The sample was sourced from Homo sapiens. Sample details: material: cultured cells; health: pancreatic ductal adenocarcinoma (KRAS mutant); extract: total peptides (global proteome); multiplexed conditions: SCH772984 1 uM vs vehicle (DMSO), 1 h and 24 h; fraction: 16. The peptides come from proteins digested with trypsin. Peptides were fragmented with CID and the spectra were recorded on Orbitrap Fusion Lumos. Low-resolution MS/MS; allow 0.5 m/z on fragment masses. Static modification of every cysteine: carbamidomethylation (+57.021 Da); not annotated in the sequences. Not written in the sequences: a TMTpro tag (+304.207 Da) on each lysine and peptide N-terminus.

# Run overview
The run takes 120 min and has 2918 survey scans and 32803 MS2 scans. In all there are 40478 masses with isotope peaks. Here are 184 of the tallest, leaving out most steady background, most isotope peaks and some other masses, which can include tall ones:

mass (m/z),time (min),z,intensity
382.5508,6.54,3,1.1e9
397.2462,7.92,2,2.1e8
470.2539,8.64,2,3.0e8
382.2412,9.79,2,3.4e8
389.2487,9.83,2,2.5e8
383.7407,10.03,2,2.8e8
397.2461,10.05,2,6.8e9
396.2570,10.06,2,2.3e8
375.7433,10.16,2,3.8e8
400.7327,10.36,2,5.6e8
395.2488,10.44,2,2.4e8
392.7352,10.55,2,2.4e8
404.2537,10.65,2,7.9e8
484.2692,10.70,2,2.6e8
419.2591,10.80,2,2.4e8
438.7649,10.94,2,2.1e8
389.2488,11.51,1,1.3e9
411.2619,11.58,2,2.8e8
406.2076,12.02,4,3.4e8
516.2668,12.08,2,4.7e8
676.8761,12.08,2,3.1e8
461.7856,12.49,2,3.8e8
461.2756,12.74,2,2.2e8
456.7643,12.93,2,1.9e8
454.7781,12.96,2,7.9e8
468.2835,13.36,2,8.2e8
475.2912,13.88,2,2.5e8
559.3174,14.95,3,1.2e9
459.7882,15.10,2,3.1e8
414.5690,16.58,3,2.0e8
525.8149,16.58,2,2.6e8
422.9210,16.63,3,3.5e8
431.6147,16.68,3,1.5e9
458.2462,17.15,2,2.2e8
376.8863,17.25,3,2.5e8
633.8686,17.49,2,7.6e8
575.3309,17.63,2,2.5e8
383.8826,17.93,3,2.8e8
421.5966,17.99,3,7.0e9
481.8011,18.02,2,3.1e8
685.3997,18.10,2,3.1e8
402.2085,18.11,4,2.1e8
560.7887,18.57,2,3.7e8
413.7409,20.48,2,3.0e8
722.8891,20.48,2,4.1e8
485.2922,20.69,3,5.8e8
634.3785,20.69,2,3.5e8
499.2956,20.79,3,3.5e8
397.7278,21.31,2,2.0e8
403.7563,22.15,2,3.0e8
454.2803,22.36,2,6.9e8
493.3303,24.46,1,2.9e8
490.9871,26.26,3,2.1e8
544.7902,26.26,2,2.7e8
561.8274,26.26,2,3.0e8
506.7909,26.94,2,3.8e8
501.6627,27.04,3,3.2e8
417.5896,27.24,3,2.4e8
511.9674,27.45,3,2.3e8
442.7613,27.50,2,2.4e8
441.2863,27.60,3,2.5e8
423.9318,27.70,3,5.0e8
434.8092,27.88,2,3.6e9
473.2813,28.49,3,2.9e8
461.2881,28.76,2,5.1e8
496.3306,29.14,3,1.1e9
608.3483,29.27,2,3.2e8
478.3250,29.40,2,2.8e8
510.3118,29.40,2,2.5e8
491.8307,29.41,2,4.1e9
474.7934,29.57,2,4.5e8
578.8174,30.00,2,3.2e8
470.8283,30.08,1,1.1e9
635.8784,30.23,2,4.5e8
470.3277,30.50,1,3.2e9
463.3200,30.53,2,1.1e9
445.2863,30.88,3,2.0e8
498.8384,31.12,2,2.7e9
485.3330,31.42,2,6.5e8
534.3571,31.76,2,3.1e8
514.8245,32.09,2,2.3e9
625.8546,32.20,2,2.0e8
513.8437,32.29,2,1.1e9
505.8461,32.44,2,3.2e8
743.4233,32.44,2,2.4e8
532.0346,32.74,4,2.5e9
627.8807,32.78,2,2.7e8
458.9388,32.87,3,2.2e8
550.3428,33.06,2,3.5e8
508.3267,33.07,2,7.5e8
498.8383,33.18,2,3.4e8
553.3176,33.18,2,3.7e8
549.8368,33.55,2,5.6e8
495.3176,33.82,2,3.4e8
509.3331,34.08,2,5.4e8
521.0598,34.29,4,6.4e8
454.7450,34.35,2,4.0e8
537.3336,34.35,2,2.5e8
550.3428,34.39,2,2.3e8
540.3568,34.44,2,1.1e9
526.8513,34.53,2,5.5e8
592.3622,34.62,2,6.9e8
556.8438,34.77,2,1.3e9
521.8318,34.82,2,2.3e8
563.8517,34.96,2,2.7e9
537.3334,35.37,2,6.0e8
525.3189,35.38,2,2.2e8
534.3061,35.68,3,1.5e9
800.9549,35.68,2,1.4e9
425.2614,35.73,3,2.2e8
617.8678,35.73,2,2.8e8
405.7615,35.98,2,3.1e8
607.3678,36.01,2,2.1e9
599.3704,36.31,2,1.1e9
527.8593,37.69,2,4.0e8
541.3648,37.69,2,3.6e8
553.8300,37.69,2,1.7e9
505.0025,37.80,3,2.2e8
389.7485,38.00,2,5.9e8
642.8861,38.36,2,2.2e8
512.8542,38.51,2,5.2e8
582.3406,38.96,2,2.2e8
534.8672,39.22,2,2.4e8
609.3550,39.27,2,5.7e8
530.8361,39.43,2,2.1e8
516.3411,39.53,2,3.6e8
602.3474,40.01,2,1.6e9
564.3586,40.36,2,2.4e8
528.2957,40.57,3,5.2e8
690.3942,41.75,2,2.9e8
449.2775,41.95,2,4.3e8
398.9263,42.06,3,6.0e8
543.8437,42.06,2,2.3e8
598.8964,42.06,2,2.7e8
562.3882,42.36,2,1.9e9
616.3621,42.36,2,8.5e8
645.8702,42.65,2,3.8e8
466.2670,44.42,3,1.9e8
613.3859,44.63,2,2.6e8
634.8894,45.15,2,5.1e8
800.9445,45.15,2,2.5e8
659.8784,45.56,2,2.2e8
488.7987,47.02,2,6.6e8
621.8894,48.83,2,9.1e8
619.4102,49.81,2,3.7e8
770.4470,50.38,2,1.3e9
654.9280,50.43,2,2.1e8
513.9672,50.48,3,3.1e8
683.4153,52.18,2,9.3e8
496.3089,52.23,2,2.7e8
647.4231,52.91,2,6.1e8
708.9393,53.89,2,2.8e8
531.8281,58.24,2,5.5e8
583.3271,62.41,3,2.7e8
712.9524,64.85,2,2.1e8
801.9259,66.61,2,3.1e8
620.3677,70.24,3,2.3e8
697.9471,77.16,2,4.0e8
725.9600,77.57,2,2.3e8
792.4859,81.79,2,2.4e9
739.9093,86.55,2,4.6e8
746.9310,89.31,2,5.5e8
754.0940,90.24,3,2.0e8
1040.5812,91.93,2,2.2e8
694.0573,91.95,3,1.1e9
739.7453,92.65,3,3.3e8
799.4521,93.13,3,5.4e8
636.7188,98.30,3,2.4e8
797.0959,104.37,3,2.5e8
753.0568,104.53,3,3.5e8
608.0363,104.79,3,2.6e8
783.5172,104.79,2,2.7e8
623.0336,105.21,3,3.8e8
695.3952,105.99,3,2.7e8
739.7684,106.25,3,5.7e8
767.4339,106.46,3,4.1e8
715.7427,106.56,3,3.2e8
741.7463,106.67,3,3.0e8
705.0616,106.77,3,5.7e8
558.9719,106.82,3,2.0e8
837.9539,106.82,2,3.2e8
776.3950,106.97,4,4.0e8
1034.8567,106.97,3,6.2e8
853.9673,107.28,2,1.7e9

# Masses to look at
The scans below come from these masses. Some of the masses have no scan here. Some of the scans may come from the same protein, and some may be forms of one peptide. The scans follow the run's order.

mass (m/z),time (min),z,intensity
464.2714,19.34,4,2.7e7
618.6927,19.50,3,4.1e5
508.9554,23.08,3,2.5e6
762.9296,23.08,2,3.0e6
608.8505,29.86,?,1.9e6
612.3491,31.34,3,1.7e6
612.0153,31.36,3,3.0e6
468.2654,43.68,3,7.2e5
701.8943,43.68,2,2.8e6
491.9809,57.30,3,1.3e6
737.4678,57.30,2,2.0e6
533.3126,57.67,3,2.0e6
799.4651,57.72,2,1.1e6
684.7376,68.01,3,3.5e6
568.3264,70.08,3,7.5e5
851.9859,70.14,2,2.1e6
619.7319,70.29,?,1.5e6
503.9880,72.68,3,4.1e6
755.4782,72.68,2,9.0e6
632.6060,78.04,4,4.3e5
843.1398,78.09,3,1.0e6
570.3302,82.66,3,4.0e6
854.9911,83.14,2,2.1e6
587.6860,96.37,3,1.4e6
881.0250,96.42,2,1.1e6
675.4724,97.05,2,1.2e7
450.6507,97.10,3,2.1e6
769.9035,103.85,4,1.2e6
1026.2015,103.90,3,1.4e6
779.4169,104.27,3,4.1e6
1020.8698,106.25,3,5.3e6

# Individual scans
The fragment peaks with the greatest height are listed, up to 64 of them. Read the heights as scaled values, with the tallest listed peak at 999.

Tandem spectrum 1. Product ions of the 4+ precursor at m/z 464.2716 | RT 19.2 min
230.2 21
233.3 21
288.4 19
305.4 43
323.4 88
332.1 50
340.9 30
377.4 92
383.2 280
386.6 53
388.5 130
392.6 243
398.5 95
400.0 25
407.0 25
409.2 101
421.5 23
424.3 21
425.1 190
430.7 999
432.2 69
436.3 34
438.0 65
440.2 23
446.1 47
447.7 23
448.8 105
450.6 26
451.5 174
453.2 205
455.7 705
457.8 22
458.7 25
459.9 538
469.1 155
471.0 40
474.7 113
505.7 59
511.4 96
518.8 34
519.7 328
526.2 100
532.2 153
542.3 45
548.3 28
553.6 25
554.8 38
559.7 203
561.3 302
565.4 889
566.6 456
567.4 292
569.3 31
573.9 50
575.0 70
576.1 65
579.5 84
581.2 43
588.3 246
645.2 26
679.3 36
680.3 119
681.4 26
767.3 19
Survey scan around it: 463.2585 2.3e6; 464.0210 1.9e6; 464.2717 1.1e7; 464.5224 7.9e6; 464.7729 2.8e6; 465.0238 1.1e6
Identified fragments: y1 +K at 451.5, y8++ at 588.3, y8-H2O++ at 579.5, a1 at 424.3, y2 or b2 at 565.4, prec-H2O++++ at 459.9
Rank 1: M(ox)INSLPIEANK (85%)
Protein: Collagen alpha-5(VI) chain (COL6A5, A8TX70)

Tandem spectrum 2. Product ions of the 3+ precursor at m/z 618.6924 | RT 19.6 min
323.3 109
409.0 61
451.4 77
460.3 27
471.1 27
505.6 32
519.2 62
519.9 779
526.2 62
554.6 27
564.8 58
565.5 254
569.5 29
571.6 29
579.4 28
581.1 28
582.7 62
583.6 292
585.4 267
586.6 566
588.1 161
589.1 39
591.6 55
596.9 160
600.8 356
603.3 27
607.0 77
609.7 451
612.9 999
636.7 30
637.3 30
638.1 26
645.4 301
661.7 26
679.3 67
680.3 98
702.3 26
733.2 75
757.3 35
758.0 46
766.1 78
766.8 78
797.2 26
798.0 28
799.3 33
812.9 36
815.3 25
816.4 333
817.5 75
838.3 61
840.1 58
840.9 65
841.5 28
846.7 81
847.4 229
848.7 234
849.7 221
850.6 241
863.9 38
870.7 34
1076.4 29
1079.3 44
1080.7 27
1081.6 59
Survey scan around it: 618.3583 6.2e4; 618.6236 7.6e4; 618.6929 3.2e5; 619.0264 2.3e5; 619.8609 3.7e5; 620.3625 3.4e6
Identified fragments: y1 +K at 451.4, b8++ at 609.7, b8-H2O++ at 600.8, y2 or b2 at 565.5, y9++ or b9++ at 645.4, prec-H2O+++ at 612.9
Rank 1: M(ox)INSLPIEANK (50%)
Protein: Collagen alpha-5(VI) chain (COL6A5, A8TX70), if the peptide is right

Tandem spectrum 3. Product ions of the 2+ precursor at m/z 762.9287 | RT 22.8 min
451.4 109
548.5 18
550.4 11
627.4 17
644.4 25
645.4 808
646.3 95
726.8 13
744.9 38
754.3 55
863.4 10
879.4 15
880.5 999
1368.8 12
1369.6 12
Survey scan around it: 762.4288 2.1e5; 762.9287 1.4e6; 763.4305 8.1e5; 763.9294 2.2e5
Identified fragments: y1 +K at 451.4, y2 +P at 548.5, y3 +P at 645.4, b3 +GST at 550.4, b6 +TND at 880.5, b6-NH3 at 863.4, y3 isotope at 646.3
Rank 1: GSTTNDPPK (99%)
Protein: Ribosomal RNA-processing protein 8 (RRP8, O43159)

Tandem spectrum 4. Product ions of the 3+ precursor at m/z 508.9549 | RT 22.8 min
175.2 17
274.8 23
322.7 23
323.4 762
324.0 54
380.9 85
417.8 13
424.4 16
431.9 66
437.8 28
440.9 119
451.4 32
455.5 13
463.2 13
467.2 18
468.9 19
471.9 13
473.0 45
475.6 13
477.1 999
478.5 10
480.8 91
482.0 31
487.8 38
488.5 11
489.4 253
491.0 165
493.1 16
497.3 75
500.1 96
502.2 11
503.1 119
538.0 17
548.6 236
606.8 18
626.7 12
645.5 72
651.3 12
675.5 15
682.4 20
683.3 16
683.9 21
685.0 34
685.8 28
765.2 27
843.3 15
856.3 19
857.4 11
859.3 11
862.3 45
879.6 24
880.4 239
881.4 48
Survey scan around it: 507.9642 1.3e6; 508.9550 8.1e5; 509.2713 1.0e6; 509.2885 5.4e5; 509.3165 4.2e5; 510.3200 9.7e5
The same neutral mass as scan 3, at another charge and at about the same time. The peaks in common include that scan's b6, y1, y2 and y3.
Identified fragments: y1 +K at 451.4, y2 +P at 548.6, y2++ at 274.8, y3 +P at 645.5, y3++ at 323.4, y4++ +D at 380.9, y5++ +N at 437.8, b5 at 765.2, b6 +D at 880.4, b6++ at 440.9, b7++ +P at 489.4, b6-H2O++ at 431.9, prec-H2O+++ at 503.1, b6 isotope at 881.4
Rank 1: GSTTNDPPK (99%)
Protein: Ribosomal RNA-processing protein 8 (RRP8, O43159)

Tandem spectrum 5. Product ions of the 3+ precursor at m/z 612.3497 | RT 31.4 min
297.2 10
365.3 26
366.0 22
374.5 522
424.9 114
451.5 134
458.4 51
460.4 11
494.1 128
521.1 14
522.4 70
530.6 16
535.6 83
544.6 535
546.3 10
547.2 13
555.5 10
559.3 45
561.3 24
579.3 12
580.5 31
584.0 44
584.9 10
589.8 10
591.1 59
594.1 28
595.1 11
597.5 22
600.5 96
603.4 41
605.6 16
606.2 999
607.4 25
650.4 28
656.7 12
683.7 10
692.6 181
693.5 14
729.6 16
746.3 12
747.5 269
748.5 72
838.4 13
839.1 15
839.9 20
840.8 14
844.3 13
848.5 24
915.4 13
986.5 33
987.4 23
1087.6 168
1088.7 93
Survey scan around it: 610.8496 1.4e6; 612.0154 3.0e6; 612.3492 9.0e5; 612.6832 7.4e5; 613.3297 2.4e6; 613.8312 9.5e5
Identified fragments: y2 +AK at 522.4, y3 +Q at 650.4, y4 +P at 747.5, y4++ at 374.5, y5 +T at 848.5, y5++ at 424.9, b2 +QQ at 561.3, b6 at 915.4, b6++ at 458.4, b7 +A at 986.5, b7++ at 494.1, b8 +T at 1087.6, b8++ at 544.6, b8-H2O++ at 535.6, b9-H2O++ at 584.0, b11++ or y11-H2O++ at 692.6, prec-H2O+++ at 606.2, y4 isotope at 748.5, b7 isotope at 987.4, b8 isotope at 1088.7
Rank 1: QQPGEAATPQAK at M+1 (99%)
Protein: Rab-interacting lysosomal protein (RILP, Q96NA2)

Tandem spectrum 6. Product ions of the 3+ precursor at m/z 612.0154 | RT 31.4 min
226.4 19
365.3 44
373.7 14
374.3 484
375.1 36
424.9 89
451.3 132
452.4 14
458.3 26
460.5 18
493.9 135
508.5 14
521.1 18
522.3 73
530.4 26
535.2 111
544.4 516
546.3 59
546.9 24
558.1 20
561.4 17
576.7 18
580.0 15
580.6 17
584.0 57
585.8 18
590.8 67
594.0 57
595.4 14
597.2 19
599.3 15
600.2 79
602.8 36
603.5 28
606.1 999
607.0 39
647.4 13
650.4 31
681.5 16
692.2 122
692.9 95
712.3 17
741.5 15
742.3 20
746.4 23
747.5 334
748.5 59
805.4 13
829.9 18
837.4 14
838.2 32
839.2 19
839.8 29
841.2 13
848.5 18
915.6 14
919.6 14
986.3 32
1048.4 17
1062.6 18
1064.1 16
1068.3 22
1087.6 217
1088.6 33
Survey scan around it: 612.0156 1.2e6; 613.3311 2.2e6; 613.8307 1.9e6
Identified fragments: y1 +K at 451.3, y2 +A at 522.3, y3 +Q at 650.4, y4 +P at 747.5, y4++ at 374.3, y5++ +T at 424.9, y6 +A at 919.6, b6++ at 458.3, b7++ +A at 493.9, b8 +T at 1087.6, b8++ at 544.4, b11++ +PQA at 692.2, b8-H2O++ at 535.2, b9-H2O++ at 584.0, prec-H2O+++ at 606.1, y1 isotope at 452.4, y4 isotope at 748.5, b8 isotope at 1088.6
Rank 1: QQPGEAATPQAK (99%)
Protein: Rab-interacting lysosomal protein (RILP, Q96NA2)

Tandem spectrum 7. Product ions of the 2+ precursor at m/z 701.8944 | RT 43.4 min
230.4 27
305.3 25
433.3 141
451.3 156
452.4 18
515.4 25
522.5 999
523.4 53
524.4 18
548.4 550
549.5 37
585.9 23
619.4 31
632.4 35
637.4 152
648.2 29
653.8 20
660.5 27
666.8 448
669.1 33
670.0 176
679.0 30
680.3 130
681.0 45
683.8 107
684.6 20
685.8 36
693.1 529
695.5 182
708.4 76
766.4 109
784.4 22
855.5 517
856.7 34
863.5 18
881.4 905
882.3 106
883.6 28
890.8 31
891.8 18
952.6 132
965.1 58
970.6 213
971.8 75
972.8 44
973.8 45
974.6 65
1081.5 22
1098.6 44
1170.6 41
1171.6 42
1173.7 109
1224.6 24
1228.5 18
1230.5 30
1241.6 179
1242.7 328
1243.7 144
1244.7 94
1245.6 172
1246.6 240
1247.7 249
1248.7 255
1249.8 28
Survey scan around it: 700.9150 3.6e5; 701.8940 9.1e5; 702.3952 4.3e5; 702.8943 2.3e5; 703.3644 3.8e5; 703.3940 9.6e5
Identified fragments: y1 +K at 451.3, y2 +A at 522.5, y3 +D at 637.4, y4 +A at 708.4, y5 +F at 855.5, y6 +D at 970.6, b1 +Q at 433.3, b2 +D at 548.4, b3 +F at 695.5, b4 +A at 766.4, b5 +D at 881.4, y3-H2O at 619.4, b5-H2O at 863.5, b6 or y6-H2O at 952.6, prec-H2O++ at 693.1, y1 isotope at 452.4, y2 isotope at 523.4, b2 isotope at 549.5, y5 isotope at 856.7, b5 isotope at 882.3
Rank 1: QDFADAK (99%)
Protein: ATPase MORC2 (MORC2, Q9Y6X9)

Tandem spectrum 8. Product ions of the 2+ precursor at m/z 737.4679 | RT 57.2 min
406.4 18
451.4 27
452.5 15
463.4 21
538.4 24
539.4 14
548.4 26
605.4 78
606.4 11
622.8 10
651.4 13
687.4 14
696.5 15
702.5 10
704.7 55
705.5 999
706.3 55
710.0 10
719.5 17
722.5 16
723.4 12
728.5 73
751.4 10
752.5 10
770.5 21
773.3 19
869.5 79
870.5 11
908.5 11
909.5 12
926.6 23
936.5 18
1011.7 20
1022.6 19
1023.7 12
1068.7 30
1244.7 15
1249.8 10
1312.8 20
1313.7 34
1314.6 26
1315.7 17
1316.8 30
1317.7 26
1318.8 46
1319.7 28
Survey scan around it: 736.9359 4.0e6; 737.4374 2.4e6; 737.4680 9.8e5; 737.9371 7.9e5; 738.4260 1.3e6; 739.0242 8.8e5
Identified fragments: y1 +K at 451.4, y2 +P at 548.4, y3 +G at 605.4, y4 +V at 704.7, y7 +PPL at 1011.7, y8 +G at 1068.7, b2 +TG at 463.4, b5 +PPL at 770.5, b6 +V at 869.5, b7 +G at 926.6, prec-H2O++ at 728.5, y3 isotope at 606.4, b6 isotope at 870.5
Rank 1: TGPPLVGPK (99%)
Protein: Ribosomal RNA-processing protein 8 (RRP8, O43159)

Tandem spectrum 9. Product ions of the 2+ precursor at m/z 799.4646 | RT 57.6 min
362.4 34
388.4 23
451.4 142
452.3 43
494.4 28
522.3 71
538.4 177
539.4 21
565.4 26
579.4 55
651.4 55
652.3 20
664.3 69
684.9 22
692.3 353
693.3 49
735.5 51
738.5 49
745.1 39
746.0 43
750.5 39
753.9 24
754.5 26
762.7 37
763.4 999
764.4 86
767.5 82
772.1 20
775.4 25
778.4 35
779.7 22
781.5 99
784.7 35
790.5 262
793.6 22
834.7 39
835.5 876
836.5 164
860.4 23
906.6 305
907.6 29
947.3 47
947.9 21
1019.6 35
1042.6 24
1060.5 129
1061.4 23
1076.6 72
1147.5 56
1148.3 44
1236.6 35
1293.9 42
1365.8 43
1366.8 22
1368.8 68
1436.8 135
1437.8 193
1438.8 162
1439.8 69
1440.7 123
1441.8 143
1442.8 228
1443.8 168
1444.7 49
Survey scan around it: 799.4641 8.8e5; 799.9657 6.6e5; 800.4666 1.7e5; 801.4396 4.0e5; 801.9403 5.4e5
Identified fragments: y1 +K at 451.4, y2 +S at 538.4, y3 +L at 651.4, y4 +S at 738.5, y5 +P at 835.5, y6 +A at 906.6, y7 +L at 1019.6, y8 +G at 1076.6, y9 +C at 1236.6, b1 +G at 362.4, b2 +C at 522.3, b3 +G at 579.4, b4 +L at 692.3, b5 +A at 763.4, b6 +P at 860.4, b8 +SL at 1060.5, b9 +S at 1147.5, b8-H2O at 1042.6, a2 at 494.4, a4 at 664.3, a5 at 735.5, prec-H2O++ at 790.5, y1 isotope at 452.3, y2 isotope at 539.4, y3 isotope at 652.3, b4 isotope at 693.3, b5 isotope at 764.4, y5 isotope at 836.5, y6 isotope at 907.6, b8 isotope at 1061.4
Rank 1: GCGLAPSLSK (99%)
Protein: Homeobox protein Hox-C10 (HOXC10, Q9NYD6)

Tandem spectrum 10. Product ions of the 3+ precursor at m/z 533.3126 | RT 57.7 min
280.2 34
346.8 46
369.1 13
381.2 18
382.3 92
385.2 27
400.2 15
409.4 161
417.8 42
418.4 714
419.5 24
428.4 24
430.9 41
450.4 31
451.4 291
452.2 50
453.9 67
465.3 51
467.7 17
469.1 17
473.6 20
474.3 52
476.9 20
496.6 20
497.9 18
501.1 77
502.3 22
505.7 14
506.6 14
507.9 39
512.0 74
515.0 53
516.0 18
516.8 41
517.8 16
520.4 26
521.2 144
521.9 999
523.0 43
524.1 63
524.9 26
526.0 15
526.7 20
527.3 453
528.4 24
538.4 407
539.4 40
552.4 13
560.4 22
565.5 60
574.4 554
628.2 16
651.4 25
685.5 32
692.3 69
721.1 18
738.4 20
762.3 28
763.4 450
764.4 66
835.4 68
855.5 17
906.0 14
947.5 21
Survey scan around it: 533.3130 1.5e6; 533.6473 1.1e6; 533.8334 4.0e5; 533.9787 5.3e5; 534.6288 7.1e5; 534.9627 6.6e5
The same neutral mass as scan 9, at another charge and at about the same time. The peaks in common include that scan's b4, b5, y1, y2, y3 and y5.
Identified fragments: y1 +K at 451.4, y2 +S at 538.4, y3 +L at 651.4, y5 +PS at 835.4, y5++ at 418.4, y6++ +A at 453.9, b4 at 692.3, b5 +A at 763.4, b5++ at 382.3, b7 +PS at 947.5, b7++ at 474.3, b9++ +LS at 574.4, y2-NH3 at 521.2, y5-H2O++ at 409.4, b8-H2O++ at 521.9, prec-H2O+++ at 527.3, y1 isotope at 452.2, y2 isotope at 539.4, b5 isotope at 764.4
Rank 1: GCGLAPSLSK (99%)
Protein: Homeobox protein Hox-C10 (HOXC10, Q9NYD6)

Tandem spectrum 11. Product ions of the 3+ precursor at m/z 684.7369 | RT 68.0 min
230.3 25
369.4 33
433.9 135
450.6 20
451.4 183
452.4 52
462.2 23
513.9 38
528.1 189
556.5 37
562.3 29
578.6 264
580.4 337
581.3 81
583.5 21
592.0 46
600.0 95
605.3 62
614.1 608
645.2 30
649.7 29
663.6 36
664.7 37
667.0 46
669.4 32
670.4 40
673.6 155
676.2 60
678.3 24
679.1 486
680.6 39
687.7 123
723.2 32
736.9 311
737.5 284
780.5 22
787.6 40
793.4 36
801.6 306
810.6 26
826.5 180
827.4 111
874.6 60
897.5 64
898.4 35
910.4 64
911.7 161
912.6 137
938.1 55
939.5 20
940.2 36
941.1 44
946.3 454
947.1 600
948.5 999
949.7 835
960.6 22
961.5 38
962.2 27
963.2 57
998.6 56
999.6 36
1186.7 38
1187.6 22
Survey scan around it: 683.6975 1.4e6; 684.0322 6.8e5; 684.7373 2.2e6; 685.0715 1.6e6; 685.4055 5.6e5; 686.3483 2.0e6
Identified fragments: y1 +K at 451.4, y2 +E at 580.4, y4 +FV at 826.5, y5 +A at 897.5, y6 +T at 998.6, y8 +GM at 1186.7, b1 +K at 737.5, b2++ +E at 433.9, b4++ +GM at 528.1, b5++ +T at 578.6, b6++ +A at 614.1, b7++ +F at 687.7, b8++ +V at 736.9, b9++ +E at 801.6, y1 isotope at 452.4, y2 isotope at 581.3, y4 isotope at 827.4, y5 isotope at 898.4, y6 isotope at 999.6, y8 isotope at 1187.6
Rank 1: KEGMTAFVEK (99%)
Protein: Enoyl-CoA hydratase, mitochondrial (ECHS1, P30084)

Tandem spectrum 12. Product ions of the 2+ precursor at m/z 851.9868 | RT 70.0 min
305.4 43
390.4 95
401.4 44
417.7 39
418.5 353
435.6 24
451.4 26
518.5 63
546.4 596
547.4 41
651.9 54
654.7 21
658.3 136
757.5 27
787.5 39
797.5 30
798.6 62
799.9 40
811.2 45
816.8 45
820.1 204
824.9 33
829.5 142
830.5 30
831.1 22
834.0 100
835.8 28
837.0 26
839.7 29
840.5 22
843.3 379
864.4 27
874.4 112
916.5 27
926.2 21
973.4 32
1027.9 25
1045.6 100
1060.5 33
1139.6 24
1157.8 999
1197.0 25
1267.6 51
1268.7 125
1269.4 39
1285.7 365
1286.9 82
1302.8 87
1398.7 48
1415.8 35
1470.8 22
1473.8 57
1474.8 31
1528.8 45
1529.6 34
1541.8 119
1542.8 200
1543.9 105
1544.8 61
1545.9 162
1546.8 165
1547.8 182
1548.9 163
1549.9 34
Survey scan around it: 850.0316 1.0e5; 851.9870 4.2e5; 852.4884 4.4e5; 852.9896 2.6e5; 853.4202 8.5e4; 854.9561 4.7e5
Identified fragments: y3 +LLR at 401.4, y5 +QE at 658.3, y6 +E at 787.5, y7 +S at 874.4, y8 +V at 973.4, y9 +S at 1060.5, y10 +P at 1157.8, y11 +Q at 1285.7, b1 +L at 418.5, b2 +Q at 546.4, b5 +PSV at 829.5, b6 +S at 916.5, b7 +E at 1045.6, b9 +QE at 1302.8, b10 +L at 1415.8, b11 +L at 1528.8, y10-H2O at 1139.6, y11-H2O at 1267.6, y11-NH3 at 1268.7, b10-NH3 at 1398.7, a1 at 390.4, a2 at 518.5, prec-H2O++ at 843.3, b2 isotope at 547.4, b5 isotope at 830.5, y11 isotope at 1286.9, b11 isotope at 1529.6
Rank 1: LQPSVSEQELLR (99%)
Protein: Peroxisomal ATPase PEX6 (PEX6, Q13608)

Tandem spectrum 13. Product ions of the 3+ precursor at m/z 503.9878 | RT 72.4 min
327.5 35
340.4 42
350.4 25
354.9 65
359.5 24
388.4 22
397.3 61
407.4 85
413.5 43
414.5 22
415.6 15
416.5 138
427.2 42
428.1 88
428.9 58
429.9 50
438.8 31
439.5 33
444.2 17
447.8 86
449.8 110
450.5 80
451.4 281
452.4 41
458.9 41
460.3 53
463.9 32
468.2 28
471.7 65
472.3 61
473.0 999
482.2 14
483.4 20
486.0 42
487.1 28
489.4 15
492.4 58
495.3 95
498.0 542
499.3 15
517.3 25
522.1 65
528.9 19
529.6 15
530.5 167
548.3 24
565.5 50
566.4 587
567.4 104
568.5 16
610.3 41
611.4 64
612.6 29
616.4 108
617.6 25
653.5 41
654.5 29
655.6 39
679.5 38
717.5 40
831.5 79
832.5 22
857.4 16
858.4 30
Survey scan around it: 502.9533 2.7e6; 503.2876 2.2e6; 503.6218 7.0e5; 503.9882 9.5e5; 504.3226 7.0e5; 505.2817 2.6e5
Identified fragments: y1 +K at 451.4, y2 +D at 566.4, y3 +L at 679.5, y5++ +TN at 447.8, b2 +LV at 517.3, b3 +V at 616.4, b4 +T at 717.5, b5 +N at 831.5, b5++ at 416.5, b6++ +L at 473.0, b7++ +D at 530.5, b5-H2O++ at 407.4, y1 isotope at 452.4, y2 isotope at 567.4, b3 isotope at 617.6, b5 isotope at 832.5
Rank 1: LVVTNLDK (99%)
Protein: Nck-associated protein 1 (NCKAP1, Q9Y2A7)

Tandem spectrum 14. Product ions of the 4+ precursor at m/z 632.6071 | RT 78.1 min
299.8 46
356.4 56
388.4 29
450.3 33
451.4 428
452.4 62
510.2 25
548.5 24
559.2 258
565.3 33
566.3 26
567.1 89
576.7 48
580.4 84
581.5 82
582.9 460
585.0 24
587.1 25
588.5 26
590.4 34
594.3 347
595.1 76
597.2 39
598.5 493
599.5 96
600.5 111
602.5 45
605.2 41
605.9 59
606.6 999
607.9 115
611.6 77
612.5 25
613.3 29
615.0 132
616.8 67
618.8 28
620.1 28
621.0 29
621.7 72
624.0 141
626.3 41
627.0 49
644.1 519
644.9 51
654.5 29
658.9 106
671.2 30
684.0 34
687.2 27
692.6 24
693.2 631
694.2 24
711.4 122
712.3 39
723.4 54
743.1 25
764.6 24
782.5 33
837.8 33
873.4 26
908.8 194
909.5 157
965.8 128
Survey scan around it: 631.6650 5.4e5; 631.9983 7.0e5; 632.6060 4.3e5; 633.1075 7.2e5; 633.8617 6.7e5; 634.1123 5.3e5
Identified fragments: y1 +K at 451.4, y2 +F at 598.5, y3 +L at 711.4, y4 +A at 782.5, b5++ at 594.3, b11++ at 908.8, b12++ +L at 965.8, y2-H2O at 580.4, y1 isotope at 452.4, y2 isotope at 599.5, y3 isotope at 712.3
Rank 1: TSFDKPDQM(ox)AALFK (99%)
Protein: Nck-associated protein 1 (NCKAP1, Q9Y2A7)

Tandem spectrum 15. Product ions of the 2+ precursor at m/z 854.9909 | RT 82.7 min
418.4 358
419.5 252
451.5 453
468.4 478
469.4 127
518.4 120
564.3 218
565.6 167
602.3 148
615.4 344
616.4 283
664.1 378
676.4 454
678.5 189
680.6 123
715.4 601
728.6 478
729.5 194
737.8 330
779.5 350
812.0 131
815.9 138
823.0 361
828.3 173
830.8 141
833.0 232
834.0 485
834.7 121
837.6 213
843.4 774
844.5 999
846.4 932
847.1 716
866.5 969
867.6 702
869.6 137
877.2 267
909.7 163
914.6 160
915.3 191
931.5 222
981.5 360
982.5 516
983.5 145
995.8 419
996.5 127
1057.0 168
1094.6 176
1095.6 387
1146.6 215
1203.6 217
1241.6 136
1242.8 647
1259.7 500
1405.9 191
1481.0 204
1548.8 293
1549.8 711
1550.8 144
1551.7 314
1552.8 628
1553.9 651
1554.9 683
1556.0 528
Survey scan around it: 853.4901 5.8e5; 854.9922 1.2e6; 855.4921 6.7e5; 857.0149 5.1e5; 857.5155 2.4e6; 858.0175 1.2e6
Identified fragments: y1 +K at 451.5, y2 +L at 564.3, y3 +N at 678.5, y4 +T at 779.5, y5 +S at 866.5, y6 +D at 981.5, y7 +I at 1094.6, b1 +Y at 468.4, b2 +F at 615.4, b3 +I at 728.6, b4 +D at 843.4, y8 or b8-NH3 at 1241.6, prec-H2O++ at 846.4, b1 isotope at 469.4, b3 isotope at 729.5
Rank 1: YFIDSTNLK (99%)
Protein: Zinc finger protein 593 (ZNF593, O00488)

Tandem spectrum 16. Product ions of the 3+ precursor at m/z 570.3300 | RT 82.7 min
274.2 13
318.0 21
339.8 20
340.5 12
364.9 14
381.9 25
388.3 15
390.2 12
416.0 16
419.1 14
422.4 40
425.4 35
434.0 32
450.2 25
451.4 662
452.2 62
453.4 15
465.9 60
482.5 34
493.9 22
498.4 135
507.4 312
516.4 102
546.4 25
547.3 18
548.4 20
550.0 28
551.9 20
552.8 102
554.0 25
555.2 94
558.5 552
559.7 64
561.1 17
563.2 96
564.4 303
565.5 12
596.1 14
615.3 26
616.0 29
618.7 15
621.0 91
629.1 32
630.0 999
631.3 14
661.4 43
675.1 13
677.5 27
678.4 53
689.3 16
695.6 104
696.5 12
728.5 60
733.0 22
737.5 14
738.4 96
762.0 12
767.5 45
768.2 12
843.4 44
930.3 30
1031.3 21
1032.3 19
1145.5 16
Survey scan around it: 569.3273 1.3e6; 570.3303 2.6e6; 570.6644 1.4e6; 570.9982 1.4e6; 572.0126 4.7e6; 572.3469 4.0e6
Same neutral mass as scan 15, in a different charge state and at about the same time. The peaks in common include scan 15's b2, b3, b4, y1, y2 and y3.
Identified fragments: y1 +K at 451.4, y2 +L at 564.4, y3 +N at 678.4, y5++ +ST at 434.0, b2 +YF at 615.3, b3 +I at 728.5, b4 +D at 843.4, b4++ at 422.4, b5++ +S at 465.9, b6++ +T at 516.4, b8++ +NL at 630.0, y2-H2O at 546.4, y3-NH3 at 661.4, b6-H2O++ at 507.4, b8-H2O++ at 621.0, y1 isotope at 452.2, y2 isotope at 565.5
Rank 1: YFIDSTNLK (99%)
Protein: Zinc finger protein 593 (ZNF593, O00488)

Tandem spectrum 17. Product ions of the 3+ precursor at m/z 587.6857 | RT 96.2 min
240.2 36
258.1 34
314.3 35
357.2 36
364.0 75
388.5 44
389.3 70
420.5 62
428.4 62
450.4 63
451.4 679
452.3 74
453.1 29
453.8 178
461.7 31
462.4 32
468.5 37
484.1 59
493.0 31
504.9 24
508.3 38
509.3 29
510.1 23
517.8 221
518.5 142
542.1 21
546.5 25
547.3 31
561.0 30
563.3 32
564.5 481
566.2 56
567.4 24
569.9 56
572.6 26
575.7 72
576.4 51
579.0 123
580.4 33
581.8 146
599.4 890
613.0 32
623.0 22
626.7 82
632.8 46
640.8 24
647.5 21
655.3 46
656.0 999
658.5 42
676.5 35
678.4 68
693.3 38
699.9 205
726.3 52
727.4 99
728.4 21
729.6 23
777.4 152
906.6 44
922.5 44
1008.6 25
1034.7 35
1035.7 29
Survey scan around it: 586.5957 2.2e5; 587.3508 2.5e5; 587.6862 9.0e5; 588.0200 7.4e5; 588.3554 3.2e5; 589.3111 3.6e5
Identified fragments: y1 +K at 451.4, y2 +L at 564.5, y3 +Y at 727.4, y4++ +Q at 428.4, b3 +YPI at 678.4, b4 +V at 777.4, b5 +E at 906.6, b5++ at 453.8, b6 +Q at 1034.7, b6++ at 517.8, b8++ +YL at 656.0, prec-H2O+++ at 581.8, y1 isotope at 452.3, y3 isotope at 728.4, b6 isotope at 1035.7
Rank 1: YPIVEQYLK (99%)
Protein: Pannexin-1 (PANX1, Q96RD7)

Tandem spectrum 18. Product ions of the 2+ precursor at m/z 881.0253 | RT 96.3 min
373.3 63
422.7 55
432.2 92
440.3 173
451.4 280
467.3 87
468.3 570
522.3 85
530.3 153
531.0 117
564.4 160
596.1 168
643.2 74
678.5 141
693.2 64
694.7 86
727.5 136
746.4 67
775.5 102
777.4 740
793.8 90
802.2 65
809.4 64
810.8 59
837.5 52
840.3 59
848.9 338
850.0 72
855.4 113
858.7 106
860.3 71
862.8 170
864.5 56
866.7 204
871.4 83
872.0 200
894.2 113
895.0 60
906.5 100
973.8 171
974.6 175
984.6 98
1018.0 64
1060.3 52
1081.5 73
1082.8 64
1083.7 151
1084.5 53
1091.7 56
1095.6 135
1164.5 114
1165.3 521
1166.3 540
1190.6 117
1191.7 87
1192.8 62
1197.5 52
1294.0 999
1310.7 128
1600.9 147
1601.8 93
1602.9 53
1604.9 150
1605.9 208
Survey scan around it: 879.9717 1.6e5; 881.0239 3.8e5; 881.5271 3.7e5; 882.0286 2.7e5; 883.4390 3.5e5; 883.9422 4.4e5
The same neutral mass as scan 17, at another charge and at about the same time. Recurring here: that scan's b3, b4, b5, y1, y2 and y3.
Identified fragments: y1 +K at 451.4, y2 +L at 564.4, y3 +Y at 727.5, y5 +EQ at 984.6, y6 +V at 1083.7, y8 +PI at 1294.0, b1 +Y at 468.3, b3 +PI at 678.5, b4 +V at 777.4, b5 +E at 906.5, b8 +QYL at 1310.7, y4-H2O at 837.5, a1 at 440.3, prec-H2O++ at 872.0, y6 isotope at 1084.5
Rank 1: YPIVEQYLK (99%)
Protein: Pannexin-1 (PANX1, Q96RD7)

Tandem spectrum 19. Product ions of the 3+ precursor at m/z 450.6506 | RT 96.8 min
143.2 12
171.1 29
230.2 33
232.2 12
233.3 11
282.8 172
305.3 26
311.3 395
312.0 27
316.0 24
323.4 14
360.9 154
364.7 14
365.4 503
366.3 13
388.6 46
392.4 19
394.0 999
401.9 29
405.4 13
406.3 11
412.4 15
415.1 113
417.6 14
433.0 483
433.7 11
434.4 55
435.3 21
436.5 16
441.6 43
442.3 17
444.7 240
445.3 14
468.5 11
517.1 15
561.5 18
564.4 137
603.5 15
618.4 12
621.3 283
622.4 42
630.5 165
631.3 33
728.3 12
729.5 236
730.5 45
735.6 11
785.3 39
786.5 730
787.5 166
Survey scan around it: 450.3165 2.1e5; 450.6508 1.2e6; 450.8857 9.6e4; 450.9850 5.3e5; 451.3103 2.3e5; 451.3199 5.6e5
Identified fragments: y2 +LK at 564.4, y2++ at 282.8, y3 +G at 621.3, y3++ at 311.3, y4++ +V at 360.9, b3 +VLL at 630.5, b4 +V at 729.5, b4++ at 365.4, b5 +G at 786.5, b5++ at 394.0, y1-NH3 at 434.4, prec-H2O+++ at 444.7, y1-NH3 isotope at 435.3, y3 isotope at 622.4, b3 isotope at 631.3, b4 isotope at 730.5, b5 isotope at 787.5
Rank 1: VLLVGLK (95%)
Protein: SUMO-activating enzyme subunit 1 (SAE1, Q9UBE0)

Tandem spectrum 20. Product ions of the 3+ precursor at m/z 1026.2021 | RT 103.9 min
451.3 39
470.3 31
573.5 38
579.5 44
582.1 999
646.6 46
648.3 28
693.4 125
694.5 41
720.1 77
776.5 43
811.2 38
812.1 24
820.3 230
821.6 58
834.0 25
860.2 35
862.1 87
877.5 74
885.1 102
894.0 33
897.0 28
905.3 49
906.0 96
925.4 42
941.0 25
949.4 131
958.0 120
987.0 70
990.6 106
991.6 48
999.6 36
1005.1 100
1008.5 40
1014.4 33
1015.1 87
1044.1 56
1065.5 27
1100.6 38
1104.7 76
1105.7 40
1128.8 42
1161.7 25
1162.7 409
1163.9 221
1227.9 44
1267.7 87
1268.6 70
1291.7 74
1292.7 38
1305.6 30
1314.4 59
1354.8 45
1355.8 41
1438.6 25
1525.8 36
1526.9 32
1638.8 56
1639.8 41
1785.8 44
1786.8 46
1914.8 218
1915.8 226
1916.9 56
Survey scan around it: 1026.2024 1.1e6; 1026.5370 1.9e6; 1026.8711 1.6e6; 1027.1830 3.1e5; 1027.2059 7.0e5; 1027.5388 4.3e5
Identified fragments: y1 +K at 451.3, y2 +Q at 579.5, y3 +N at 693.4, y4 +Q at 821.6, y6 +PF at 1065.5, y7 +P at 1162.7, y7++ at 582.1, y8 +E at 1291.7, y9 +M(ox) at 1438.6, y10++ +L at 776.5, y12++ +GN at 862.1, y14++ +YS at 987.0, y15++ +N at 1044.1, y16++ +L at 1100.6, b6 at 877.5, b7 +L at 990.6, b8 +N at 1104.7, b9 +Y at 1267.7, b10 +S at 1354.8, b12 +GN at 1525.8, b13 +L at 1638.8, b13++ at 820.3, b14 +M(ox) at 1785.8, b15 +E at 1914.8, b15++ at 958.0, b18++ +PPF at 1128.8, b15-H2O++ or b15-NH3++ at 949.4, y3 isotope at 694.5, b7 isotope at 991.6, b8 isotope at 1105.7, y7 isotope at 1163.9, b9 isotope at 1268.6, b10 isotope at 1355.8, b12 isotope at 1526.9, b13 isotope at 1639.8, b14 isotope at 1786.8, b15 isotope at 1915.8
Rank 1: LGSSDILNYSGNLM(ox)EPPFQNQK (99%)
Protein: Thioredoxin domain-containing protein 9 (TXNDC9, O14530)

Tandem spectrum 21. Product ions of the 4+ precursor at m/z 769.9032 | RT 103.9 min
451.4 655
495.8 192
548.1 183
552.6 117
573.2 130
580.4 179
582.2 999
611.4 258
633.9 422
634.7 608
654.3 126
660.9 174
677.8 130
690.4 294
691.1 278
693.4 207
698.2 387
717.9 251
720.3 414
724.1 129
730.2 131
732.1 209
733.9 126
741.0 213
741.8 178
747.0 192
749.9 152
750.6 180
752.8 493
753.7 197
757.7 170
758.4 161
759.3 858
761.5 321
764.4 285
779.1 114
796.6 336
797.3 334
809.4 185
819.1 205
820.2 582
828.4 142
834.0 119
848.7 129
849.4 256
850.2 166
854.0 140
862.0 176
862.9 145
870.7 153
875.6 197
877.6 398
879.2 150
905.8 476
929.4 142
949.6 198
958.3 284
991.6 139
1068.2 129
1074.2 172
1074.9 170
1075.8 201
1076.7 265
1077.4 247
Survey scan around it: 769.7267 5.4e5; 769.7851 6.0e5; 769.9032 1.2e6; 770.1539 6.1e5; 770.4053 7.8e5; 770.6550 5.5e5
Same neutral mass as scan 20, in a different charge state and at about the same time. Recurring here: scan 20's b6, b13++, b15++, y1, y3 and y12++.
Identified fragments: y1 +K at 451.4, y3 +NQ at 693.4, y12++ at 862.0, y13++ +S at 905.8, b5 at 764.4, b6 +I at 877.6, b13++ at 820.2, b15++ +M(ox)E at 958.3
Rank 1: LGSSDILNYSGNLM(ox)EPPFQNQK (90%)
Protein: Thioredoxin domain-containing protein 9 (TXNDC9, O14530)

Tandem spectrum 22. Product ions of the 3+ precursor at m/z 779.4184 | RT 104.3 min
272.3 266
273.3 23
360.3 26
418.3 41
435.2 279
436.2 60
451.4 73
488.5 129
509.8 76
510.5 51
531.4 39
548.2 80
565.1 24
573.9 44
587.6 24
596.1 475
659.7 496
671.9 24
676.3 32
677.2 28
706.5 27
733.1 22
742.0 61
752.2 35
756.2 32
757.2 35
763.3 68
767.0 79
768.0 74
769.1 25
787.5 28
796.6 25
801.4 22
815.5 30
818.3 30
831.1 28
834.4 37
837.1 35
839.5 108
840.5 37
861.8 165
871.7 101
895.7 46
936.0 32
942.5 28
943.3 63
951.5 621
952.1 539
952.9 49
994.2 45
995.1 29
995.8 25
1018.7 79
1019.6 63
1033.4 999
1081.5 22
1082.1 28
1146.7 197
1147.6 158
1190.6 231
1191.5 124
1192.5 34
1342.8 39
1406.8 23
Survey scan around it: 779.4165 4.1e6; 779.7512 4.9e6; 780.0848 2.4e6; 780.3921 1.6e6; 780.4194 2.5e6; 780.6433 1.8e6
Identified fragments: y2 +PR at 272.3, y3 +Y at 435.2, y4 +L at 548.2, y5 +Q at 676.3, y6 +S at 763.3, y7 +A at 834.4, y10 +PVC at 1190.6, y10++ at 596.1, y14++ at 839.5, b2 +LL at 531.4, b5 +QPD at 871.7, b6 +F at 1018.7, b7 +Q at 1146.7, b9 +PV at 1342.8, b9++ at 671.9, b11++ +CA at 787.5, b14++ +SQL at 951.5, b15++ +Y at 1033.4, y11++ or b3 at 659.7, y3 isotope at 436.2, b6 isotope at 1019.6, b7 isotope at 1147.6, y10 isotope at 1191.5
Rank 1: LLQPDFQPVCASQLYPR (99%)
Protein: Dynactin subunit 4 (DCTN4, Q9UJW0)

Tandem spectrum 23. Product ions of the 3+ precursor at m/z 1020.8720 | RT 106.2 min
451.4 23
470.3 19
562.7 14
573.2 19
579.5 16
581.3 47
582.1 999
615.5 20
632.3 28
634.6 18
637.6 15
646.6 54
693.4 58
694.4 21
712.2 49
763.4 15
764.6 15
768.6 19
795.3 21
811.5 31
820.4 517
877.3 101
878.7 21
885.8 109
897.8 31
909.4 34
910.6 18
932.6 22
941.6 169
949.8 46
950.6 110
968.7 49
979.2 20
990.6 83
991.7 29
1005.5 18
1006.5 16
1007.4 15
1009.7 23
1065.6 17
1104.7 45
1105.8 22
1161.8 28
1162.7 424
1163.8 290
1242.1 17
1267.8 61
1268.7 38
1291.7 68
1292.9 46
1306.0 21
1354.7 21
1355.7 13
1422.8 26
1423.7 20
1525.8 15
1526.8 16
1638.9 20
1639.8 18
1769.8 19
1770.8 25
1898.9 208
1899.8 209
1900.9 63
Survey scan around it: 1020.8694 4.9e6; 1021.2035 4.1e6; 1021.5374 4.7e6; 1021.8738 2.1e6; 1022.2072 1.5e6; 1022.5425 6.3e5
Relative to scan 21, this peptide measures about 15.99 Da lighter. The peaks in common include scan 21's b13++, y1 and y3. Shifted by that mass, divided by the ion's charge: scan 21's y13++ to 897.8.
Identified fragments: y1 +K at 451.4, y3 +NQ at 693.4, y5 +FQ at 968.7, y6 +P at 1065.6, y7 +P at 1162.7, y7++ at 582.1, y8 +E at 1291.7, y8++ at 646.6, y9 +M at 1422.8, y13++ at 897.8, y14++ +Y at 979.2, b7 at 990.6, b8 +N at 1104.7, b9 +Y at 1267.8, b10 +S at 1354.7, b12 +GN at 1525.8, b13 +L at 1638.9, b13++ at 820.4, b14 +M at 1769.8, b14++ at 885.8, b15 +E at 1898.9, b6 or b14-NH3++ at 877.3, y3 isotope at 694.4, b7 isotope at 991.7, b8 isotope at 1105.8, y7 isotope at 1163.8, b9 isotope at 1268.7, y8 isotope at 1292.9, b10 isotope at 1355.7, y9 isotope at 1423.7, b12 isotope at 1526.8, b13 isotope at 1639.8, b14 isotope at 1770.8, b15 isotope at 1899.8
Rank 1: LGSSDILNYSGNLMEPPFQNQK (99%)
Protein: Thioredoxin domain-containing protein 9 (TXNDC9, O14530)

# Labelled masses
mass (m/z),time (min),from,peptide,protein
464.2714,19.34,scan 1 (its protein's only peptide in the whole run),M(ox)INSLPIEANK,COL6A5 (rests on one peptide)
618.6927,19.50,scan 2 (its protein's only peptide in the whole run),M(ox)INSLPIEANK (only a guess),"COL6A5, if the peptide is right (rests on one peptide)"
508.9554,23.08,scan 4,GSTTNDPPK,RRP8
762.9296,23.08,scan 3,GSTTNDPPK,RRP8
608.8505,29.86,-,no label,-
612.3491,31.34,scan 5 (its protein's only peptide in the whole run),QQPGEAATPQAK at M+1,RILP (rests on one peptide)
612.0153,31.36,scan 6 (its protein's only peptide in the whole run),QQPGEAATPQAK,RILP (rests on one peptide)
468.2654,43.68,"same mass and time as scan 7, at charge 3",QDFADAK,MORC2
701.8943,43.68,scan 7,QDFADAK,MORC2
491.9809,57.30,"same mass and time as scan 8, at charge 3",TGPPLVGPK,RRP8
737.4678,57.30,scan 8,TGPPLVGPK,RRP8
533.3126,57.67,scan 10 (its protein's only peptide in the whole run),GCGLAPSLSK,HOXC10 (rests on one peptide)
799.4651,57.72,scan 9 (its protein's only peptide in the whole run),GCGLAPSLSK,HOXC10 (rests on one peptide)
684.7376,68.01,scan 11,KEGMTAFVEK,ECHS1
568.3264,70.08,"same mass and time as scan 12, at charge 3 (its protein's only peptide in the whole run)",LQPSVSEQELLR,PEX6 (rests on one peptide)
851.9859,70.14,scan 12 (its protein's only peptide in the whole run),LQPSVSEQELLR,PEX6 (rests on one peptide)
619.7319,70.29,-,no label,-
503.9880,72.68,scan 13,LVVTNLDK,NCKAP1
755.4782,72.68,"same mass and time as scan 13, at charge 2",LVVTNLDK,NCKAP1
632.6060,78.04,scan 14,TSFDKPDQM(ox)AALFK,NCKAP1
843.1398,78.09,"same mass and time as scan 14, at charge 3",TSFDKPDQM(ox)AALFK,NCKAP1
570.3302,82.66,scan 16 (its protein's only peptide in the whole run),YFIDSTNLK,ZNF593 (rests on one peptide)
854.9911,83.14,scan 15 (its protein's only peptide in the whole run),YFIDSTNLK,ZNF593 (rests on one peptide)
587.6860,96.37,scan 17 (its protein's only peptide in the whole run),YPIVEQYLK,PANX1 (rests on one peptide)
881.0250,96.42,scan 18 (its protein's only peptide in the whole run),YPIVEQYLK,PANX1 (rests on one peptide)
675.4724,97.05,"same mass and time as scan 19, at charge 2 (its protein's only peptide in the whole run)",VLLVGLK,SAE1 (rests on one peptide)
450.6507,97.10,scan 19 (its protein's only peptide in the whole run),VLLVGLK,SAE1 (rests on one peptide)
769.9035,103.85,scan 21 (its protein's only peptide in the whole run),LGSSDILNYSGNLM(ox)EPPFQNQK,TXNDC9 (rests on one peptide)
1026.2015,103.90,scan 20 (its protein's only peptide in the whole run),LGSSDILNYSGNLM(ox)EPPFQNQK,TXNDC9 (rests on one peptide)
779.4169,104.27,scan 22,LLQPDFQPVCASQLYPR,DCTN4
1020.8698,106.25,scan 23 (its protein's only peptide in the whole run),LGSSDILNYSGNLMEPPFQNQK,TXNDC9 (rests on one peptide)

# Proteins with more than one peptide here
- Scans 3, 4 and 8: 2 peptides of Ribosomal RNA-processing protein 8 (RRP8, O43159). These scans cover residues 161-169 and 432-440 of its 456 residues.
- Scans 13 and 14: 2 peptides of Nck-associated protein 1 (NCKAP1, Q9Y2A7). These scans cover residues 670-677 and 882-895 of its 1128 residues.